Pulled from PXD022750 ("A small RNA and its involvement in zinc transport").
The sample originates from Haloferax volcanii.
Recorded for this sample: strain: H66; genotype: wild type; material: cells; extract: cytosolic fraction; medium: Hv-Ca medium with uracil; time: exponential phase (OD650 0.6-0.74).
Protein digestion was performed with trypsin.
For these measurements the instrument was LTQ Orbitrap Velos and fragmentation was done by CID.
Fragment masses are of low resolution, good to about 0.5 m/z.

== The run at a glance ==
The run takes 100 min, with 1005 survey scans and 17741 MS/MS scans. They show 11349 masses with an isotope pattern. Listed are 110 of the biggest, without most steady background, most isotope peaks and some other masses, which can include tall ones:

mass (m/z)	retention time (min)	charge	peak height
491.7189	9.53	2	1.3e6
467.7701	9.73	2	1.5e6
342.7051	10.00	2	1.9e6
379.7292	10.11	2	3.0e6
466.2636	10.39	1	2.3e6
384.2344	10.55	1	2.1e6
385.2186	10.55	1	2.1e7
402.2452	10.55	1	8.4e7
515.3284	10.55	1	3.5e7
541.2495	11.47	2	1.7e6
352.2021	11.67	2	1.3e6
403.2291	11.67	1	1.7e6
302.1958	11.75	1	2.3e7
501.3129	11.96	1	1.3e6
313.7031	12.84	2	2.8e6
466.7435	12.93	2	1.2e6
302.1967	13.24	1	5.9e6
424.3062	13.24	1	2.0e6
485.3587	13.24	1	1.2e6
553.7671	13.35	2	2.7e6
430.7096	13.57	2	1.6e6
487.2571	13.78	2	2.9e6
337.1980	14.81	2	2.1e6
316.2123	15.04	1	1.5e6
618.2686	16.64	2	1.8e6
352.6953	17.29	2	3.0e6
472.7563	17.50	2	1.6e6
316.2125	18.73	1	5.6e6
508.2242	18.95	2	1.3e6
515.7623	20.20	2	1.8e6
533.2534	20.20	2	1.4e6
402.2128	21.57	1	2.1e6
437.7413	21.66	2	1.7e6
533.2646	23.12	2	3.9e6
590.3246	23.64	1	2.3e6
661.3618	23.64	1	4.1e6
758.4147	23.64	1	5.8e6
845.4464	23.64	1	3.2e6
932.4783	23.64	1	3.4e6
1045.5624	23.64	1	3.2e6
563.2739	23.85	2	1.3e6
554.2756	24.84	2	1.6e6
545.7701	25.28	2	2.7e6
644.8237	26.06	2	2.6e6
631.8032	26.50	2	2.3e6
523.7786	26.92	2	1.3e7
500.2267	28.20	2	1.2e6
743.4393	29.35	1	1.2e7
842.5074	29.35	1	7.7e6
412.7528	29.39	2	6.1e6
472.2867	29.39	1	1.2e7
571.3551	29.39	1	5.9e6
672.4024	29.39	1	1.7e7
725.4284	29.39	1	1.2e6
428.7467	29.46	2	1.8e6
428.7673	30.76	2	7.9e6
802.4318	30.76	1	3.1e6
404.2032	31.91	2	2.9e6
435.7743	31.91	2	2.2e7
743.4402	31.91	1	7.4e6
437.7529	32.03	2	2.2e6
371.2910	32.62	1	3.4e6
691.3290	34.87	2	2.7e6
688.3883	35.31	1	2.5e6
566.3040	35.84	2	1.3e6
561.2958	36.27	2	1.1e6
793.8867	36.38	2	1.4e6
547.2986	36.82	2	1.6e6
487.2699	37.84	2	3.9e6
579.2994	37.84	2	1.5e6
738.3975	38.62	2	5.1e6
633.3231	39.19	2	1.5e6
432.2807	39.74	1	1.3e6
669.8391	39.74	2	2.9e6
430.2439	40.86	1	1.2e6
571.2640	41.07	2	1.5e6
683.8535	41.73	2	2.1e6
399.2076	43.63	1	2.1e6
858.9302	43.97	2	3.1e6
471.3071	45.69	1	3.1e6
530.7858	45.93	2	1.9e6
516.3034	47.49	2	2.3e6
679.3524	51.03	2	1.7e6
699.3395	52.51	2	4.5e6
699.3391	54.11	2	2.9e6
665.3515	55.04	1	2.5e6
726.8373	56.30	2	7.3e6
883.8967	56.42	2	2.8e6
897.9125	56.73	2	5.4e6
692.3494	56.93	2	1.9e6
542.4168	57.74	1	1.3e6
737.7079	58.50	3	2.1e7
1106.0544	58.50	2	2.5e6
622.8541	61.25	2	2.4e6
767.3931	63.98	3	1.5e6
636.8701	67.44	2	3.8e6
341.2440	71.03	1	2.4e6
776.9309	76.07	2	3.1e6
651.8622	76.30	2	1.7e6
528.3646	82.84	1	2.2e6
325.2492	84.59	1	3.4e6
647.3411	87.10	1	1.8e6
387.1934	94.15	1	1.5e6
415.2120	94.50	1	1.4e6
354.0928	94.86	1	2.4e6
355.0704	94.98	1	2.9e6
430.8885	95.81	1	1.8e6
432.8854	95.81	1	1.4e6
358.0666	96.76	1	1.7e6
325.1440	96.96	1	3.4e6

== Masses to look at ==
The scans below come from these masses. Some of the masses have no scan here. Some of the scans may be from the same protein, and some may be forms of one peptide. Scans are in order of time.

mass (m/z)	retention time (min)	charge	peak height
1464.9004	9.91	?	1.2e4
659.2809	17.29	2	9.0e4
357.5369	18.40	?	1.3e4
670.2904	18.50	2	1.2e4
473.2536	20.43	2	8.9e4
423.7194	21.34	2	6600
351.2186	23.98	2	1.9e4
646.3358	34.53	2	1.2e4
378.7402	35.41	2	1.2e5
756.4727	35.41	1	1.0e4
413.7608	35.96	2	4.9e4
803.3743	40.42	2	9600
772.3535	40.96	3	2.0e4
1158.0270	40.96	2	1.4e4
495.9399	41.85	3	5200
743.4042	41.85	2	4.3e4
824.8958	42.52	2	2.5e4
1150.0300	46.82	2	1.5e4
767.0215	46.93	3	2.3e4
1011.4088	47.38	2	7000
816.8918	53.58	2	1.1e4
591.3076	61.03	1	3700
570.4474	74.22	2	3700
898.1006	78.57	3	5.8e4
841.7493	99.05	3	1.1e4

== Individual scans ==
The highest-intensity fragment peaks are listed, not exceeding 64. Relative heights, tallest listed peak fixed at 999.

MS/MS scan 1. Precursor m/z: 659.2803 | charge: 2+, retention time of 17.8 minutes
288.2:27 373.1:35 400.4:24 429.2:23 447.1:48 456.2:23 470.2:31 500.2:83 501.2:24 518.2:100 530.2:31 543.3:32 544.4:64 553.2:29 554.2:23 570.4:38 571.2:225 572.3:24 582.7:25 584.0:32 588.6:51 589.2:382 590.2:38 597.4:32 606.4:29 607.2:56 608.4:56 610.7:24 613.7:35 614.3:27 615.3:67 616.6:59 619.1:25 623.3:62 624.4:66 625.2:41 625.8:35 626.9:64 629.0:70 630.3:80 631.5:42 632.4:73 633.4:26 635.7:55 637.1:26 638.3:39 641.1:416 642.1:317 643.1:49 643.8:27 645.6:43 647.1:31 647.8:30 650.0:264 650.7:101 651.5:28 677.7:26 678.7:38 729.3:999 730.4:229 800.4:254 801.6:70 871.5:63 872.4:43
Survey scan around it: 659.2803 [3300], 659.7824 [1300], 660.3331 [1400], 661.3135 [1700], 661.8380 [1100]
Hits: {"TDDDAAPADAEAR": "99%"}
Source protein: Acyltransferase (JK351_09800, A0A8T5C0X3)
Ion assignments: {"b4": 447.1, "b5-H2O": 500.2, "b5-H2O iso1": 501.2, "b5": 518.2, "y5-H2O": 543.3, "b6-H2O": 571.2, "b6-H2O iso1": 572.3, "b6": 589.2, "b6 iso1": 590.2, "y6-H2O": 614.3, "y6-NH3": 615.3, "y6": 632.4, "y6 iso1": 633.4, "y7": 729.3, "y7 iso1": 730.4, "y8": 800.4, "y8 iso1": 801.6, "y9": 871.5}

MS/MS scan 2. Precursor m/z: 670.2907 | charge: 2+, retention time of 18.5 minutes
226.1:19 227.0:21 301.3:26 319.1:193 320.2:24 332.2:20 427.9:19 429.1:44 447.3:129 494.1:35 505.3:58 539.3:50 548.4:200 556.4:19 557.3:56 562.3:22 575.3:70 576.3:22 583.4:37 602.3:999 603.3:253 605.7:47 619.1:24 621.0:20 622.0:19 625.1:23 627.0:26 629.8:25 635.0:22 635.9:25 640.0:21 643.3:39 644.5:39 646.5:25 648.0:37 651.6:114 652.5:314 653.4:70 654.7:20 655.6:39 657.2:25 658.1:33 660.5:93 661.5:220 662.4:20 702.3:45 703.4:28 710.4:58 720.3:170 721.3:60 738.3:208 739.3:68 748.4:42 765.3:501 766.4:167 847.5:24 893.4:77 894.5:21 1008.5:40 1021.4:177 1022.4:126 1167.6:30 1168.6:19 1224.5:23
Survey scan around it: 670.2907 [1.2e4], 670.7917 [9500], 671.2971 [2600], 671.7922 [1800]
Hits: {"(+42.01)-SDSDKYPADSGR": "99%"}
Source protein: Ubiquinol-cytochrome c reductase iron-sulfur subunit (JK351_04255, A0A8T5BX59)
Ion assignments: {"b2-H2O": 227.0, "y3-H2O": 301.3, "y3": 319.1, "b3": 332.2, "b4-H2O": 429.1, "y8^2+ or b4": 447.3, "y5": 505.3, "y10^2+": 548.4, "b5-H2O": 557.3, "b5": 575.3, "b5 iso1": 576.3, "y6": 602.3, "y6 iso1": 603.3, "y11^2+": 605.7, "p-H2O^2+": 661.5, "b6-H2O": 720.3, "b6": 738.3, "b6 iso1": 739.3, "y7-NH3": 748.4, "y7": 765.3, "y7 iso1": 766.4, "y8": 893.4, "y8 iso1": 894.5, "y9": 1008.5, "b9": 1021.4, "b9 iso1": 1022.4}

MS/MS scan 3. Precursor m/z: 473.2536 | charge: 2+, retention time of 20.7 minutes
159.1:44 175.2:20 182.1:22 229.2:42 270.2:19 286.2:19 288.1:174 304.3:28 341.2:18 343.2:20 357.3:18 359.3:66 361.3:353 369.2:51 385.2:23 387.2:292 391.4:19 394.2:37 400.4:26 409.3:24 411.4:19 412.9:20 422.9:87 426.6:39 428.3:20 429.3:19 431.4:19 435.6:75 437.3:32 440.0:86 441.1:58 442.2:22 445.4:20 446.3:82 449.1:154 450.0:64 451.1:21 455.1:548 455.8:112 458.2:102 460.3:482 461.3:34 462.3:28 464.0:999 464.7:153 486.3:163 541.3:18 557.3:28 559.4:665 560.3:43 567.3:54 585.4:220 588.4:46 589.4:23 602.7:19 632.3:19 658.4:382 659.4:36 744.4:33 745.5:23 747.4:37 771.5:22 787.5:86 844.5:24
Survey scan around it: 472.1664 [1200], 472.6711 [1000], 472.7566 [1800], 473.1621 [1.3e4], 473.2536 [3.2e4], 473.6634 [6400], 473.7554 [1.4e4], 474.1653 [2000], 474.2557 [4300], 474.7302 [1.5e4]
Hits: {"TGEVVVGER": "99%"}
Source protein: Acyltransferase (JK351_09800, A0A8T5C0X3)
Ion assignments: {"b2": 159.1, "y1": 175.2, "b3": 288.1, "y2": 304.3, "a4": 359.3, "y3": 361.3, "b4-H2O": 369.2, "b4": 387.2, "y7^2+": 394.2, "y8^2+": 422.9, "y4": 460.3, "y4 iso1": 461.3, "p-H2O^2+": 464.0, "b5": 486.3, "y5": 559.4, "y5 iso1": 560.3, "b6-H2O": 567.3, "b6": 585.4, "y6": 658.4, "y6 iso1": 659.4, "b8": 771.5, "y7": 787.5, "y8": 844.5}

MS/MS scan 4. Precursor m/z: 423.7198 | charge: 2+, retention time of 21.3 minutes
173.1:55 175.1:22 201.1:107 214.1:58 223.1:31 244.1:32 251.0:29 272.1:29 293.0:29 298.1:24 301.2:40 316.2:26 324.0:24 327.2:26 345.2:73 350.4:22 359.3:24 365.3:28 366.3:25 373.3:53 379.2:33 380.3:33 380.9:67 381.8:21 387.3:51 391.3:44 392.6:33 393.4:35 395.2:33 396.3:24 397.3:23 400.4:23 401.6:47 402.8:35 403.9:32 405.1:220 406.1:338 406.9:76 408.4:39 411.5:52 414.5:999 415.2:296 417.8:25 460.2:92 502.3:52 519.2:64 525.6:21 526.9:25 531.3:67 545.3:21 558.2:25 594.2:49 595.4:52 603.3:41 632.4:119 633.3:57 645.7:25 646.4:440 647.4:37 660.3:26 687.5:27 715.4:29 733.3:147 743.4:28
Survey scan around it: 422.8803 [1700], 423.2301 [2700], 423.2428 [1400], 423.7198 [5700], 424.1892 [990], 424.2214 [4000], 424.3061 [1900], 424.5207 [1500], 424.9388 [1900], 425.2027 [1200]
Hits: {"LSDADGLR": "95%"}
Source protein: RNA 2',3'-cyclic phosphodiesterase (thpR, A0A8T5BZZ5)
Ion assignments: {"a2": 173.1, "y1": 175.1, "b2": 201.1, "b3-H2O": 298.1, "b3": 316.2, "y3-H2O": 327.2, "y3": 345.2, "b4": 387.3, "p-H2O^2+": 414.5, "y4": 460.2, "b5": 502.3, "y5": 531.3, "y6": 646.4, "y6 iso1": 647.4, "y7": 733.3}

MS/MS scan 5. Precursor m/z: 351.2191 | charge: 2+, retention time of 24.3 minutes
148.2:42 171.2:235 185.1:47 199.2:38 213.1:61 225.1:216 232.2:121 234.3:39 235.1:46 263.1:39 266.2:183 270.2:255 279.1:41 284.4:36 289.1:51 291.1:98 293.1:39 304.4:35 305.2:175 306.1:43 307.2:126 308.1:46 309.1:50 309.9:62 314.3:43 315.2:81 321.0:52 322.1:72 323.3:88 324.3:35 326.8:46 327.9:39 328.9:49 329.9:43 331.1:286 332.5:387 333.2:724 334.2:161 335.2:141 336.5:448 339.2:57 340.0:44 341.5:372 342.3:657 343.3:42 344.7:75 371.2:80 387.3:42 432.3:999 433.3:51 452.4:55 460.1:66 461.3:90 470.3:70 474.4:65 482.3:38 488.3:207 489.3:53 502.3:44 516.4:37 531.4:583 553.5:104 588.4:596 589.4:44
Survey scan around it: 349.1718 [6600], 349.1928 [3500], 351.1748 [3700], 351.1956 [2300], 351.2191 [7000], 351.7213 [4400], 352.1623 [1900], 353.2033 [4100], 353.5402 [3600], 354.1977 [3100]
Hits: {"IGVTVGR": "99%"}
Source protein: Acyltransferase (JK351_09800, A0A8T5C0X3)
Ion assignments: {"b2": 171.2, "y2": 232.2, "y5^2+": 266.2, "b3": 270.2, "y3": 331.1, "p-H2O^2+": 342.3, "b4": 371.2, "y4": 432.3, "y4 iso1": 433.3, "b5-H2O": 452.4, "b5": 470.3, "y5": 531.4, "y6": 588.4, "y6 iso1": 589.4}

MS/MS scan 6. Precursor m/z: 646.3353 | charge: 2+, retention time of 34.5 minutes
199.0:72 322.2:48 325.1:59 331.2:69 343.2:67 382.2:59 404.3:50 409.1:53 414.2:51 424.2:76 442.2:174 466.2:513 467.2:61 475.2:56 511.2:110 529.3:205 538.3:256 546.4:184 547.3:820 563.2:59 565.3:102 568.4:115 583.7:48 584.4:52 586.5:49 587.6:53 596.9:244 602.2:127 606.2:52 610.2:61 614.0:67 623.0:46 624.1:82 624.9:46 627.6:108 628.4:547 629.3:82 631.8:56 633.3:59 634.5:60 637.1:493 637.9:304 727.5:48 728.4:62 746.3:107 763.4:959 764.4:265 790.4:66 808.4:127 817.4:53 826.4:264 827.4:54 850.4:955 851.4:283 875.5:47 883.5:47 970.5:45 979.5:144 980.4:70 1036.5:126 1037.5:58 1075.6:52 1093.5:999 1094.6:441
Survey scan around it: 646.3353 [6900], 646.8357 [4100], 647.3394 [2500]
Hits: {"VVGGESPTVGSFR": "99%"}
Source protein: RNA 2',3'-cyclic phosphodiesterase (thpR, A0A8T5BZZ5)
Ion assignments: {"b2": 199.0, "y2": 322.2, "y7^2+": 382.2, "y3": 409.1, "a5": 414.2, "b5-H2O": 424.2, "b5": 442.2, "y4": 466.2, "y4 iso1": 467.2, "b6-H2O": 511.2, "b6": 529.3, "y11-H2O^2+": 538.3, "y11^2+ or y5-H2O": 547.3, "y5": 565.3, "y12^2+": 596.9, "p-H2O^2+": 637.1, "b8": 727.5, "y7": 763.4, "y7 iso1": 764.4, "b9-H2O": 808.4, "b9": 826.4, "b9 iso1": 827.4, "y8": 850.4, "y8 iso1": 851.4, "b10": 883.5, "b11": 970.5, "y9": 979.5, "y9 iso1": 980.4, "y10": 1036.5, "y10 iso1": 1037.5, "y11": 1093.5, "y11 iso1": 1094.6}

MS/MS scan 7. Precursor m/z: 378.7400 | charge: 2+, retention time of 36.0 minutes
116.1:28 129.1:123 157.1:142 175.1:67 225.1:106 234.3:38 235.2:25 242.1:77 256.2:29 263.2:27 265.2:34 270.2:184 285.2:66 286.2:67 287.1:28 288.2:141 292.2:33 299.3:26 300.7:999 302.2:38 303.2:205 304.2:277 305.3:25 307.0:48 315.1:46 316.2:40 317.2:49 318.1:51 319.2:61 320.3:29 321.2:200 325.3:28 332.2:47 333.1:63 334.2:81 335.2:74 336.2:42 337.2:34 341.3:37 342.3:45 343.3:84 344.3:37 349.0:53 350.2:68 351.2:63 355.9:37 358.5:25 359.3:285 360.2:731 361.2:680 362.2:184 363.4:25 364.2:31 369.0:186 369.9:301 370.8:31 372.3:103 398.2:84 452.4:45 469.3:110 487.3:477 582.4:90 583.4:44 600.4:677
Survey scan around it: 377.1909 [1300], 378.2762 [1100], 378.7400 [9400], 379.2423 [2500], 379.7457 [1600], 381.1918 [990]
Hits: {"GVLQALR": "99%"}
Source protein: DUF7847 domain-containing protein (HVO_A0320, D4GQZ7)
Ion assignments: {"a2": 129.1, "b2": 157.1, "y1": 175.1, "a3": 242.1, "b3": 270.2, "y2": 288.2, "y5^2+": 300.7, "y3-H2O": 341.3, "y3-NH3": 342.3, "y3": 359.3, "p-H2O^2+": 369.9, "b4": 398.2, "b5-NH3": 452.4, "b5": 469.3, "y4": 487.3, "b6": 582.4, "y5": 600.4}

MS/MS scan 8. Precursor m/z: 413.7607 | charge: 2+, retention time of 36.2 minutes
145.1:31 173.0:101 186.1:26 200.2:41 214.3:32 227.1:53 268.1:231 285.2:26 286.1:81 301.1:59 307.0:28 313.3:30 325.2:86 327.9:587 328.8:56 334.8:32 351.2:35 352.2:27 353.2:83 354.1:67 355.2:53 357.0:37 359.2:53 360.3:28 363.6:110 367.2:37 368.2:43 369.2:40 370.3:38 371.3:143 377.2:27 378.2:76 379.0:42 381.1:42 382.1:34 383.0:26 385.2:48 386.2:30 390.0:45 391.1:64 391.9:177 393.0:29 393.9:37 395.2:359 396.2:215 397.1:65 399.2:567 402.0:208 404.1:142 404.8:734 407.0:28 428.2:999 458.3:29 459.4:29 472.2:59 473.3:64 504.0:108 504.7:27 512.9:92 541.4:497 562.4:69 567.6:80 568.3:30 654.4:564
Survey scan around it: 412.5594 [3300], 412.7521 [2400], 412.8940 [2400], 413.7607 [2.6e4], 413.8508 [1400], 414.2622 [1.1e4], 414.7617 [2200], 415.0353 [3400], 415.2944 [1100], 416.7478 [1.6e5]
Hits: {"ATILPGVR": "98%"}
Source protein: Acyltransferase (JK351_09800, A0A8T5C0X3)
Ion assignments: {"a2": 145.1, "b2": 173.0, "b3-H2O": 268.1, "b3": 286.1, "y6^2+": 327.9, "a4": 371.3, "b4": 399.2, "p-H2O^2+": 404.8, "y4": 428.2, "y5": 541.4, "y6": 654.4}

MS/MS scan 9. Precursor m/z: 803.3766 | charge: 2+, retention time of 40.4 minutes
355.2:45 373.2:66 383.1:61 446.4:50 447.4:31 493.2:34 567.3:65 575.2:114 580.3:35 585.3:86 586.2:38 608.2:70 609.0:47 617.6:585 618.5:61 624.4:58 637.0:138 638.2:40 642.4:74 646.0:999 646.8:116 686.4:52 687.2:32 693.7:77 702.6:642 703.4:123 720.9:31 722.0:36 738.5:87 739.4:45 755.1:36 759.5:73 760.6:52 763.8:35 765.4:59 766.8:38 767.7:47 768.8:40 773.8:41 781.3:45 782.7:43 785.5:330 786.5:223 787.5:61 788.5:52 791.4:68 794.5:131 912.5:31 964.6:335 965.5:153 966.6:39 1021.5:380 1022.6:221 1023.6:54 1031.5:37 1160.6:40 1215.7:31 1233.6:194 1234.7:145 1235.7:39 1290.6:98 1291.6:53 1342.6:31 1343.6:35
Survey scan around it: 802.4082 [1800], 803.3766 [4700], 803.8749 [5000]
Hits: {"SDLGPDGPEYETVAR": "99%"}
Source protein: RNA 2',3'-cyclic phosphodiesterase (thpR, A0A8T5BZZ5)
Ion assignments: {"b4-H2O": 355.2, "b4": 373.2, "y4": 446.4, "b6-H2O": 567.3, "y5": 575.2, "b6": 585.3, "b6 iso1": 586.2, "y11^2+": 617.6, "b7-H2O": 624.4, "y12-H2O^2+": 637.0, "b7": 642.4, "y12^2+": 646.0, "y13^2+": 702.6, "y6": 738.5, "b8": 739.4, "p-H2O^2+": 794.5, "y8": 964.6, "y8 iso1": 965.5, "y9": 1021.5, "y9 iso1": 1022.6, "b10": 1031.5, "b11": 1160.6, "y11-H2O": 1215.7, "y11": 1233.6, "y11 iso1": 1234.7, "y12": 1290.6, "y12 iso1": 1291.6, "b13-H2O": 1342.6}

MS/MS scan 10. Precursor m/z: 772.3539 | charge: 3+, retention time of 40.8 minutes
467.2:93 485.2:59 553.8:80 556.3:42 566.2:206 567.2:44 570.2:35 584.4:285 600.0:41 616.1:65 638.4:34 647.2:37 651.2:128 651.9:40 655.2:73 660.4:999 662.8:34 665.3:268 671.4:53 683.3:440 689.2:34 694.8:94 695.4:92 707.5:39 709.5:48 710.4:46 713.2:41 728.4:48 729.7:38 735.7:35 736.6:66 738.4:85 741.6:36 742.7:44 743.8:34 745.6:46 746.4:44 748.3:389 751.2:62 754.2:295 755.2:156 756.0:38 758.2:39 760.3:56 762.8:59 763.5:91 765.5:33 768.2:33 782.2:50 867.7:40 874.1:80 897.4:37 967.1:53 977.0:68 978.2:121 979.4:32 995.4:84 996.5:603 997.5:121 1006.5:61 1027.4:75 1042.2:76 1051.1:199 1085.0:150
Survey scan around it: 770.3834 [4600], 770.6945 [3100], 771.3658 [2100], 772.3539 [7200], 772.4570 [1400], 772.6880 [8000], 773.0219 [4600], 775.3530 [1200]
Hits: {"DVPAGETVAGVPARPM(+15.99)SGDETDGA": "99%"}
Source protein: Acyltransferase (JK351_09800, A0A8T5C0X3)
Ion assignments: {"y13^2+": 660.4, "y15^2+": 738.4, "y8": 751.2, "b10": 897.4, "y10": 995.4, "b11": 996.5, "b11 iso1": 997.5, "y22^2+": 1051.1, "b22^2+": 1085.0}

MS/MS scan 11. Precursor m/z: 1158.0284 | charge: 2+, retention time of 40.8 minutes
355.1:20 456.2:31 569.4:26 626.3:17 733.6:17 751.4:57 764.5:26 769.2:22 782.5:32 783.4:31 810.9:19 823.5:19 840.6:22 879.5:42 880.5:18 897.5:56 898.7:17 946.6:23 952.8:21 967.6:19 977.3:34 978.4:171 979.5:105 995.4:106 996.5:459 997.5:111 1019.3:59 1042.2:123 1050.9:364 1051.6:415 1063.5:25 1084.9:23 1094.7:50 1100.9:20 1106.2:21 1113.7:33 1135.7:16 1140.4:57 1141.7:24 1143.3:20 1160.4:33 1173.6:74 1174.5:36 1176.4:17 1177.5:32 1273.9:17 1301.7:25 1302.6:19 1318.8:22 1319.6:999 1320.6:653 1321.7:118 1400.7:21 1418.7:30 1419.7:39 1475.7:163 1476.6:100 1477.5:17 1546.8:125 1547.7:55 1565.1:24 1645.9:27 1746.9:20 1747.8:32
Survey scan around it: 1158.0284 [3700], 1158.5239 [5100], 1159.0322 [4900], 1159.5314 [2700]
The same neutral mass as scan 10, in a different charge state and at about the same time. Shared peaks include scan 10's b10, b11, y10 and y22^2+.
Hits: {"DVPAGETVAGVPARPM(+15.99)SGDETDGA": "98%"}
Source protein: Acyltransferase (JK351_09800, A0A8T5C0X3)
Ion assignments: {"b6": 569.4, "b9": 840.6, "b10-H2O": 879.5, "b10-H2O iso1": 880.5, "b10": 897.5, "b10 iso1": 898.7, "y10-H2O": 977.3, "y10-NH3": 978.4, "y10-NH3 iso1": 979.5, "y10": 995.4, "b11": 996.5, "b11 iso1": 997.5, "y22-H2O^2+": 1042.2, "y22^2+": 1050.9, "b23^2+": 1113.7, "y13-H2O": 1301.7, "y13": 1319.6, "y13 iso1": 1320.6, "y14": 1418.7, "y15": 1475.7, "y15 iso1": 1476.6, "y16 or b16-H2O": 1546.8, "y17": 1645.9}

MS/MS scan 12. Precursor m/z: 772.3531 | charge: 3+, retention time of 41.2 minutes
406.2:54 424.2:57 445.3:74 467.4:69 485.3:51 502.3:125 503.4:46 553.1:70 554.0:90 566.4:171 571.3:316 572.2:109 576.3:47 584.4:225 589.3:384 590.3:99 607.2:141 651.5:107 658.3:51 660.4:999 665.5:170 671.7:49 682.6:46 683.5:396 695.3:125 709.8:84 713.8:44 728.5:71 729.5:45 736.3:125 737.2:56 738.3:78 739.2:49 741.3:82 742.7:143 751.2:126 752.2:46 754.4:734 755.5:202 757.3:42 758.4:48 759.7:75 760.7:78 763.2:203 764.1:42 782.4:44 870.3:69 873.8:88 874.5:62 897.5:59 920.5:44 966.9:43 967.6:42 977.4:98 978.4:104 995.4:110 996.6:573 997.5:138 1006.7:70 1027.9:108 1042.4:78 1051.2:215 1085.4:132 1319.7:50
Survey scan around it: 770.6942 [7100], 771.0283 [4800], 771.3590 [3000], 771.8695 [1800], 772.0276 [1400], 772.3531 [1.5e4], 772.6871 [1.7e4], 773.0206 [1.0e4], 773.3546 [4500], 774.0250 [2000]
The same precursor as scan 10 and at about the same time. The peaks in common include that scan's b10, b11, b22^2+, y8, y10, y13^2+, y15^2+ and y22^2+.
Hits: {"DVPAGETVAGVPARPM(+15.99)SGDETDGA": "99%"}
Source protein: Acyltransferase (JK351_09800, A0A8T5C0X3)
Ion assignments: {"y11^2+": 576.3, "y6-H2O": 589.3, "y6-H2O iso1": 590.3, "y6": 607.2, "y13^2+": 660.4, "y14^2+ or b15^2+": 709.8, "y15^2+": 738.3, "a8": 741.3, "y8": 751.2, "y8 iso1": 752.2, "y18^2+": 873.8, "b10": 897.5, "y20^2+": 966.9, "y10-H2O or b20^2+": 977.4, "b11-H2O or y10-NH3": 978.4, "y10": 995.4, "b11": 996.6, "b11 iso1": 997.5, "b21^2+": 1027.9, "y22^2+": 1051.2, "b22^2+": 1085.4, "y13": 1319.7}

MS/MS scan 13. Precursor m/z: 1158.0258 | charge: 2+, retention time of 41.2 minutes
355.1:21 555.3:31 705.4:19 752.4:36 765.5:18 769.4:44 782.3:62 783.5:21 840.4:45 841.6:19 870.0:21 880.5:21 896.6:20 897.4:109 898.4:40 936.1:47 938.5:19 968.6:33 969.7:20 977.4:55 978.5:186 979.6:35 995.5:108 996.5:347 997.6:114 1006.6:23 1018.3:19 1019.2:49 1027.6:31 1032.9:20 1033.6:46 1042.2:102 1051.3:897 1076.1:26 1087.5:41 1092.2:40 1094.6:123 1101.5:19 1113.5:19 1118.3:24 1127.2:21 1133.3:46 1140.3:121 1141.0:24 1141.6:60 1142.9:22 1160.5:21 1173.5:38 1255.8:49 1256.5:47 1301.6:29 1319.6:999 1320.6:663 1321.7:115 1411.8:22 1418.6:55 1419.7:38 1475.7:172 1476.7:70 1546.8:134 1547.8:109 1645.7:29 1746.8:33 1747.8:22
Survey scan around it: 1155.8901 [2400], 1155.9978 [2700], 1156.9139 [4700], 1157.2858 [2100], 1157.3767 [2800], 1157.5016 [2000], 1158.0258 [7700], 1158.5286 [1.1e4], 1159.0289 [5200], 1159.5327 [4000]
The same neutral mass as scan 12, in a different charge state and at about the same time. The peaks in common include that scan's b10, b11, y10, y13 and y22^2+.
Hits: {"DVPAGETVAGVPARPM(+15.99)SGDETDGA": "99%"}
Source protein: Acyltransferase (JK351_09800, A0A8T5C0X3)
Ion assignments: {"a4": 355.1, "b8": 769.4, "b9": 840.4, "b9 iso1": 841.6, "b10": 897.4, "y10-H2O": 977.4, "b11-H2O": 978.5, "b11-H2O iso1": 979.6, "y10": 995.5, "b11": 996.5, "b11 iso1": 997.6, "y22-H2O^2+": 1042.2, "y22^2+": 1051.3, "y13-H2O": 1301.6, "y13": 1319.6, "y14": 1418.6, "y14 iso1": 1419.7, "y15": 1475.7, "y15 iso1": 1476.7, "y16 or b16-H2O": 1546.8, "y17": 1645.7, "y18": 1746.8, "y18 iso1": 1747.8}

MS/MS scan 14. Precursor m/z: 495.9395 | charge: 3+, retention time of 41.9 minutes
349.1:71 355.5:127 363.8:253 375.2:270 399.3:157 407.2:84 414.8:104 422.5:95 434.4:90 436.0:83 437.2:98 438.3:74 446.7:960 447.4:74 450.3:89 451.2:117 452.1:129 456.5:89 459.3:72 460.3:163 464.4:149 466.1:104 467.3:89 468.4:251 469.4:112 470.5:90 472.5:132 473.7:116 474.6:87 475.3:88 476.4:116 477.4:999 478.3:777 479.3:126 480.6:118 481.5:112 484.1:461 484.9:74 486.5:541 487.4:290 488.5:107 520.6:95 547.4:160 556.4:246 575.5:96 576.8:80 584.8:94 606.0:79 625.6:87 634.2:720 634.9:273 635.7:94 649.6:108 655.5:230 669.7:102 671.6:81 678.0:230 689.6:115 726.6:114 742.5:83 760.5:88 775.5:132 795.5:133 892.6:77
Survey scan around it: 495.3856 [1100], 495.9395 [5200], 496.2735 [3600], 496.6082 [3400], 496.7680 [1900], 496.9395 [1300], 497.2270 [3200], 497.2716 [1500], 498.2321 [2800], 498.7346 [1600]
Hits: {"IGEGAQVAANSLVTR": "90%"}
Source protein: Acyltransferase (JK351_09800, A0A8T5C0X3)
Ion assignments: {"b8^2+": 363.8, "y3": 375.2, "b9^2+": 399.3, "b10-H2O^2+": 447.4, "b10^2+": 456.5, "y9^2+": 466.1, "b6 or b12^2+": 556.4, "y5": 575.5, "b13^2+": 606.0, "b7": 655.5, "y6": 689.6, "b8": 726.6, "y7": 760.5}

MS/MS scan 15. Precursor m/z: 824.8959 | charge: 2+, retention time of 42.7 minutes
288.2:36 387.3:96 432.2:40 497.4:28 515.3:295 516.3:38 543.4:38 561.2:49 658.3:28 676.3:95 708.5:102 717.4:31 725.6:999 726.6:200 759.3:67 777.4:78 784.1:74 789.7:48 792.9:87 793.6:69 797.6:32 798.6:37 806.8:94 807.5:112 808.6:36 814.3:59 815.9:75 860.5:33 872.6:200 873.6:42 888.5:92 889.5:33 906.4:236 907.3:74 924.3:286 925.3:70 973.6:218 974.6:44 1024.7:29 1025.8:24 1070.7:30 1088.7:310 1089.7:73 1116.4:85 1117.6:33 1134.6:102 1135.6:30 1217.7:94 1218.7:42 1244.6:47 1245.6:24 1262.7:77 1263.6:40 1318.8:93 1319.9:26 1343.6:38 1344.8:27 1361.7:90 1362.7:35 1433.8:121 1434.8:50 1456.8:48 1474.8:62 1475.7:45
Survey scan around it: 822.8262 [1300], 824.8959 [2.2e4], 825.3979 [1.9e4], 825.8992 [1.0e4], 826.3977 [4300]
Hits: {"SQDTEDTM(+15.99)PIQVLR": "99%"}
Source protein: Ubiquinol-cytochrome c reductase iron-sulfur subunit (JK351_04255, A0A8T5BX59)
Ion assignments: {"y2": 288.2, "y3": 387.3, "b4": 432.2, "y4-H2O": 497.4, "y4": 515.3, "y4 iso1": 516.3, "b5-H2O": 543.4, "b5": 561.2, "b6-H2O": 658.3, "b6": 676.3, "y6-NH3 or y12-H2O^2+": 708.5, "y6": 725.6, "y6 iso1": 726.6, "b7-H2O": 759.3, "b7": 777.4, "y7": 872.6, "y7 iso1": 873.6, "b8-H2O": 906.4, "b8": 924.3, "b8 iso1": 925.3, "y8": 973.6, "y8 iso1": 974.6, "y9-H2O": 1070.7, "y9": 1088.7, "y9 iso1": 1089.7, "b10-H2O": 1116.4, "b10": 1134.6, "b10 iso1": 1135.6, "y10": 1217.7, "y10 iso1": 1218.7, "b11-H2O": 1244.6, "b11": 1262.7, "b11 iso1": 1263.6, "y11": 1318.8, "y11 iso1": 1319.9, "b12": 1361.7, "b12 iso1": 1362.7, "y12": 1433.8, "y12 iso1": 1434.8, "b13-H2O": 1456.8, "b13": 1474.8, "b13 iso1": 1475.7}

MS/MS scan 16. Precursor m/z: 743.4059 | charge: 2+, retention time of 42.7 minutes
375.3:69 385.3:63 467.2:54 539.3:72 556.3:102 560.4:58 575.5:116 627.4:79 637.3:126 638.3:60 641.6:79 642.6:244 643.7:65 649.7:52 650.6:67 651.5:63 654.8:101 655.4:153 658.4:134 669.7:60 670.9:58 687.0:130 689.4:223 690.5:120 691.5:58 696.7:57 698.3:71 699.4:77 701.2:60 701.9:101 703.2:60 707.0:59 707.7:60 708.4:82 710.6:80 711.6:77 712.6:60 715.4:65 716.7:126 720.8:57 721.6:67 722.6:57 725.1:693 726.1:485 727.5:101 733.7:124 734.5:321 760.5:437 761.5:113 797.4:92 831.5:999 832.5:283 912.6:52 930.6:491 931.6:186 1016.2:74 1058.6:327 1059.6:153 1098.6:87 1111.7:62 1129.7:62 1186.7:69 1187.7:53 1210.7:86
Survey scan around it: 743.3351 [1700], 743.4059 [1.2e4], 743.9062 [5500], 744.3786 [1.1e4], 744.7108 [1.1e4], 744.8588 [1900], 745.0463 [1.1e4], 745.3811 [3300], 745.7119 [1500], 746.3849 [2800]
The same neutral mass as scan 14, at another charge. The peaks in common include that scan's b7, y3, y5, y6 and y7.
Hits: {"IGEGAQVAANSLVTR": "99%"}
Source protein: Acyltransferase (JK351_09800, A0A8T5C0X3)
Ion assignments: {"y3": 375.3, "b6-NH3": 539.3, "b6": 556.3, "y5": 575.5, "a7": 627.4, "b7-H2O": 637.3, "b7": 655.4, "y13^2+": 658.4, "y14^2+": 687.0, "y6": 689.4, "y6 iso1": 690.5, "b8-H2O": 708.4, "p-H2O^2+": 734.5, "y7": 760.5, "y7 iso1": 761.5, "b9": 797.4, "y8": 831.5, "y8 iso1": 832.5, "y9-H2O": 912.6, "y9": 930.6, "y9 iso1": 931.6, "y10": 1058.6, "y10 iso1": 1059.6, "y11": 1129.7, "y12": 1186.7, "y12 iso1": 1187.7, "b13": 1210.7}

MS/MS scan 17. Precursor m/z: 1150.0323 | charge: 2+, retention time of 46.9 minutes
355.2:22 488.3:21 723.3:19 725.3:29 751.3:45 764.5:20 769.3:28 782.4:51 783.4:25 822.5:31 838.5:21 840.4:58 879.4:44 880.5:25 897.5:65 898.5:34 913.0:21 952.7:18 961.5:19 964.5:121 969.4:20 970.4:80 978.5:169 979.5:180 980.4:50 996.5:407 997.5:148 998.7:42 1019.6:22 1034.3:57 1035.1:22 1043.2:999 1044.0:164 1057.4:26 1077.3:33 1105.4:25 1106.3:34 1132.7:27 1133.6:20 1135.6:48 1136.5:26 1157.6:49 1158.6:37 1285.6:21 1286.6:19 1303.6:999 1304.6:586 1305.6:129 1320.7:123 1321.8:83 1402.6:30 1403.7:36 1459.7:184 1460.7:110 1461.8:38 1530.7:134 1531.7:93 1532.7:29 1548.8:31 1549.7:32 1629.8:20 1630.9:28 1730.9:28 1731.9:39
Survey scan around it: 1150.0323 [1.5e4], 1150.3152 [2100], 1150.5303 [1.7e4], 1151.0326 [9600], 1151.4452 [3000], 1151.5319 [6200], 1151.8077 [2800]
Relative to scan 13, this peptide measures about 15.99 Da lighter. Recurring here: scan 13's b8, b9, b10 and b11. Shifted by that mass: that scan's y10 to 979.5, y13 to 1303.6, y14 to 1402.6, y15 to 1459.7, y17 to 1629.8.
Hits: {"DVPAGETVAGVPARPMSGDETDGA": "99%"}
Source protein: Acyltransferase (JK351_09800, A0A8T5C0X3)
Ion assignments: {"a4": 355.2, "b8": 769.3, "b9-H2O": 822.5, "b9": 840.4, "b10-H2O": 879.4, "b10-H2O iso1": 880.5, "b10": 897.5, "b10 iso1": 898.5, "b11-H2O": 978.5, "y10": 979.5, "y10 iso1": 980.4, "b11": 996.5, "b11 iso1": 997.5, "y22^2+": 1043.2, "y11": 1135.6, "y11 iso1": 1136.5, "y13-H2O": 1285.6, "y13": 1303.6, "y13 iso1": 1304.6, "b14": 1320.7, "b14 iso1": 1321.8, "y14": 1402.6, "y15": 1459.7, "y15 iso1": 1460.7, "y16": 1530.7, "b16": 1548.8, "b16 iso1": 1549.7, "y17": 1629.8, "y18": 1730.9}

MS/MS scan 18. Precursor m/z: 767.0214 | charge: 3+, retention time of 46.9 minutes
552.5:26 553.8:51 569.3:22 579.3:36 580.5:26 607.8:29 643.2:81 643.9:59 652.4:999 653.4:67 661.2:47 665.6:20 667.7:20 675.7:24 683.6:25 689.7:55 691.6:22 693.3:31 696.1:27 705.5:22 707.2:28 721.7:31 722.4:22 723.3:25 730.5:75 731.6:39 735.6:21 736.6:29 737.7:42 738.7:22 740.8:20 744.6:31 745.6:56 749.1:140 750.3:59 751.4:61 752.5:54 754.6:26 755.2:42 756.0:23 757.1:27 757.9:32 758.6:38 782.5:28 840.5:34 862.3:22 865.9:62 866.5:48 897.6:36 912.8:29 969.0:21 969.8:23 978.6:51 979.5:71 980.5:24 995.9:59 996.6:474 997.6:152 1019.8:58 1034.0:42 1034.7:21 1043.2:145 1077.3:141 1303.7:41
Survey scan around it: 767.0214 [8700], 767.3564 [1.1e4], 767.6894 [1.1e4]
The same neutral mass as scan 17, at another charge and at about the same time. Shared peaks include that scan's b9, b10, b11, y10 and y22^2+.
Hits: {"DVPAGETVAGVPARPMSGDETDGA": "90%"}
Source protein: Acyltransferase (JK351_09800, A0A8T5C0X3)
Ion assignments: {"b6": 569.3, "y13-H2O^2+": 643.2, "y13^2+": 652.4, "b9": 840.5, "b10": 897.6, "y10": 979.5, "y10 iso1": 980.5, "b11": 996.6, "b11 iso1": 997.6, "y22^2+": 1043.2, "b22^2+": 1077.3}

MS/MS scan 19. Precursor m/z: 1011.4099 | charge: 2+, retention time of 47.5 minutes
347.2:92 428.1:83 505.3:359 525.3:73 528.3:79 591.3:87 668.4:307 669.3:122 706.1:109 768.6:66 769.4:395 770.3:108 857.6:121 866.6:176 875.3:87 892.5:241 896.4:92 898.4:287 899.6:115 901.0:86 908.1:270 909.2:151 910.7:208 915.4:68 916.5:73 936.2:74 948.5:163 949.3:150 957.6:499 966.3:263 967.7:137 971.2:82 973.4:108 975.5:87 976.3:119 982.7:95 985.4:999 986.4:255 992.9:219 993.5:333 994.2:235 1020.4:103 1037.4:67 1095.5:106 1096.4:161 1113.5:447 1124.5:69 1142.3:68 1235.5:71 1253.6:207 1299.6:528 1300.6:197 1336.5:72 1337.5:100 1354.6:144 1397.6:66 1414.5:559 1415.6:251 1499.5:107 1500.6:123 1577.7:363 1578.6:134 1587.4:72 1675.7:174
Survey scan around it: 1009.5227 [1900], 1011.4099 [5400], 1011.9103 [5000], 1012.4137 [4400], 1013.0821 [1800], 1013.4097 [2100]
Hits: {"SDNGAYDWQSETYSAGDR": "99%"}
Source protein: Ubiquinol-cytochrome c reductase iron-sulfur subunit (JK351_04255, A0A8T5BX59)
Ion assignments: {"y3": 347.2, "b5-NH3": 428.1, "y5": 505.3, "b6-NH3": 591.3, "y6": 668.4, "y6 iso1": 669.3, "y7": 769.4, "y7 iso1": 770.3, "b8-NH3": 892.5, "y8": 898.4, "y16^2+": 910.7, "y9": 985.4, "y9 iso1": 986.4, "b9-NH3": 1020.4, "b9": 1037.4, "y10-H2O": 1095.5, "y10-NH3 or a10": 1096.4, "y10": 1113.5, "b10": 1124.5, "b11-H2O": 1235.5, "b11": 1253.6, "y11": 1299.6, "y11 iso1": 1300.6, "b12-H2O": 1336.5, "b12-NH3": 1337.5, "b12": 1354.6, "y12-NH3": 1397.6, "y12": 1414.5, "y12 iso1": 1415.6, "b13-H2O": 1499.5, "b13-NH3": 1500.6, "y13": 1577.7, "y13 iso1": 1578.6, "b15": 1675.7}

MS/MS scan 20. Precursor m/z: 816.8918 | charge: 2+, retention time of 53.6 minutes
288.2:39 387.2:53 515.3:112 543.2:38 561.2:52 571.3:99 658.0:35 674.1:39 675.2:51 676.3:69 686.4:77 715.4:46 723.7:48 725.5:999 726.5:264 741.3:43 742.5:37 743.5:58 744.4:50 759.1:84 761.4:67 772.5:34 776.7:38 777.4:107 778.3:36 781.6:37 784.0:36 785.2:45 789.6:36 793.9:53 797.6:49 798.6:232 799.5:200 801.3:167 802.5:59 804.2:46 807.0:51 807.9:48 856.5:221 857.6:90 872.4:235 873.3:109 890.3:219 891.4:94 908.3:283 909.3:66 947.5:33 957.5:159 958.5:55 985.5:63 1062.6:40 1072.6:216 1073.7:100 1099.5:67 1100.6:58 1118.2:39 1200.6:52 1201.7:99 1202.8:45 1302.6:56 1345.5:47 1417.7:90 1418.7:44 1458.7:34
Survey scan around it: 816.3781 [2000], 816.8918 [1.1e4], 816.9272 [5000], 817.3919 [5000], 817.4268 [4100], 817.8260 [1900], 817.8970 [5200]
Relative to scan 15, the neutral mass is about 16.01 Da lighter. Shared peaks include that scan's b5, b6, b7, y2, y3, y4 and y6. Shifted by that mass: scan 15's b8 to 908.3, b12 to 1345.5, b13 to 1458.7, y7 to 856.5, y8 to 957.5.
Hits: {"SQDTEDTMPIQVLR": "90%"}
Source protein: Ubiquinol-cytochrome c reductase iron-sulfur subunit (JK351_04255, A0A8T5BX59)
Ion assignments: {"y2": 288.2, "y3": 387.2, "y4": 515.3, "b5-H2O": 543.2, "b5": 561.2, "b6": 676.3, "y6": 725.5, "y6 iso1": 726.5, "b7": 777.4, "b7 iso1": 778.3, "y7": 856.5, "y7 iso1": 857.6, "b8-H2O": 890.3, "b8-H2O iso1": 891.4, "b8": 908.3, "b8 iso1": 909.3, "y8": 957.5, "y8 iso1": 958.5, "y9": 1072.6, "y9 iso1": 1073.7, "y10": 1201.7, "y10 iso1": 1202.8, "y11": 1302.6, "b12": 1345.5, "y12": 1417.7, "y12 iso1": 1418.7, "b13": 1458.7}

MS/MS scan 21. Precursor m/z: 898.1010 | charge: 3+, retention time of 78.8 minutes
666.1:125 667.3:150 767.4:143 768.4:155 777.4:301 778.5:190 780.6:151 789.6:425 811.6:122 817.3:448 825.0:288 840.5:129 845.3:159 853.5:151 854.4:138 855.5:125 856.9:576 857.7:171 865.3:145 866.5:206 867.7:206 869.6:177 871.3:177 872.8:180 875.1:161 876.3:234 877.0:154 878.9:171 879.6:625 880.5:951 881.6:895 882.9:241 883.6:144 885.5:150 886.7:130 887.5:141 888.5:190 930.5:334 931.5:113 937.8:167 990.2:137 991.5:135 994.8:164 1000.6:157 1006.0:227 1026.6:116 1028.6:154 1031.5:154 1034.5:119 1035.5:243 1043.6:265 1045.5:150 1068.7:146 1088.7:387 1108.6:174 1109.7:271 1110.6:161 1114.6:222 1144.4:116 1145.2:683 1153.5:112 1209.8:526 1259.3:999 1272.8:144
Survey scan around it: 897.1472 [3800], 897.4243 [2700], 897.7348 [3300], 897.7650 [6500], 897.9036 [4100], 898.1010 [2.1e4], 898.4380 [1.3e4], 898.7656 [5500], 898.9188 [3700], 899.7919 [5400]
Hits: unknown

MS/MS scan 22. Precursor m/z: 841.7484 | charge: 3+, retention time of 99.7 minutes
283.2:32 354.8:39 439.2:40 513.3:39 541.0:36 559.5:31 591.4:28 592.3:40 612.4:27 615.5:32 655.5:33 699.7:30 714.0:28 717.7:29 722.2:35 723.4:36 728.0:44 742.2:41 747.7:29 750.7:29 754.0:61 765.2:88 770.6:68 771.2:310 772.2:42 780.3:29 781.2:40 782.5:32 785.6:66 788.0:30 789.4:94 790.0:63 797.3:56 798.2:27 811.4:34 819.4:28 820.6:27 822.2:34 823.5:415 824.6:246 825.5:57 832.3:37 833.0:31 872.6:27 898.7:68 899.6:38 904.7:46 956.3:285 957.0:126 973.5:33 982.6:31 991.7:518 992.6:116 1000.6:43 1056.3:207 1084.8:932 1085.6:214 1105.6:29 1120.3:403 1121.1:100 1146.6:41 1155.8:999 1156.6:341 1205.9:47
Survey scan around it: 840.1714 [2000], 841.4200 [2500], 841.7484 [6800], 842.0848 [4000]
Hits: no reliable match

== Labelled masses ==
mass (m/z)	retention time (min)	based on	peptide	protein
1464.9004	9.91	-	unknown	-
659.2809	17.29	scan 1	TDDDAAPADAEAR	Acyltransferase (A0A8T5C0X3)
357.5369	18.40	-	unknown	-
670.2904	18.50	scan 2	(+42.01)-SDSDKYPADSGR	Ubiquinol-cytochrome c reductase iron-sulfur subunit (A0A8T5BX59)
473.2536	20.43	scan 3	TGEVVVGER	Acyltransferase (A0A8T5C0X3)
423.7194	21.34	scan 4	LSDADGLR	thpR
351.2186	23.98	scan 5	IGVTVGR	Acyltransferase (A0A8T5C0X3)
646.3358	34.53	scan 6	VVGGESPTVGSFR	thpR
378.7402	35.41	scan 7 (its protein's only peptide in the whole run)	GVLQALR	DUF7847 domain-containing protein (D4GQZ7) (rests on one peptide)
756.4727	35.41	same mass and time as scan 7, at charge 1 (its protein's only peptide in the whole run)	GVLQALR	DUF7847 domain-containing protein (D4GQZ7) (rests on one peptide)
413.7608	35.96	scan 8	ATILPGVR	Acyltransferase (A0A8T5C0X3)
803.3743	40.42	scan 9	SDLGPDGPEYETVAR	thpR
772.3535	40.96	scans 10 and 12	DVPAGETVAGVPARPM(+15.99)SGDETDGA	Acyltransferase (A0A8T5C0X3)
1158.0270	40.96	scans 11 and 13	DVPAGETVAGVPARPM(+15.99)SGDETDGA	Acyltransferase (A0A8T5C0X3)
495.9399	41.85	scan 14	IGEGAQVAANSLVTR	Acyltransferase (A0A8T5C0X3)
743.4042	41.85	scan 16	IGEGAQVAANSLVTR	Acyltransferase (A0A8T5C0X3)
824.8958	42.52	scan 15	SQDTEDTM(+15.99)PIQVLR	Ubiquinol-cytochrome c reductase iron-sulfur subunit (A0A8T5BX59)
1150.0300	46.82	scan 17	DVPAGETVAGVPARPMSGDETDGA	Acyltransferase (A0A8T5C0X3)
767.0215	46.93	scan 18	DVPAGETVAGVPARPMSGDETDGA	Acyltransferase (A0A8T5C0X3)
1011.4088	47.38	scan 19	SDNGAYDWQSETYSAGDR	Ubiquinol-cytochrome c reductase iron-sulfur subunit (A0A8T5BX59)
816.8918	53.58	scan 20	SQDTEDTMPIQVLR	Ubiquinol-cytochrome c reductase iron-sulfur subunit (A0A8T5BX59)
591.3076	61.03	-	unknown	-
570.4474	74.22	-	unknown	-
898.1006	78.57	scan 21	unknown	-
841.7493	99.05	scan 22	unknown	-

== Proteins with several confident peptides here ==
- Scans 1, 3, 5, 8, 10, 11, 12, 13, 14, 16, 17 and 18: 6 peptides of Acyltransferase (JK351_09800, A0A8T5C0X3). These scans cover residues 2-14, 69-75, 119-127 and 134-180 of its 180 residues.
- Scans 2, 15, 19 and 20: 3 peptides of Ubiquinol-cytochrome c reductase iron-sulfur subunit (JK351_04255, A0A8T5BX59). These scans cover residues 2-13, 140-157 and 188-201 of its 281 residues.
- Scans 4, 6 and 9: 3 peptides of RNA 2',3'-cyclic phosphodiesterase (thpR, A0A8T5BZZ5). These scans cover residues 24-31, 146-158 and 167-181 of its 184 residues.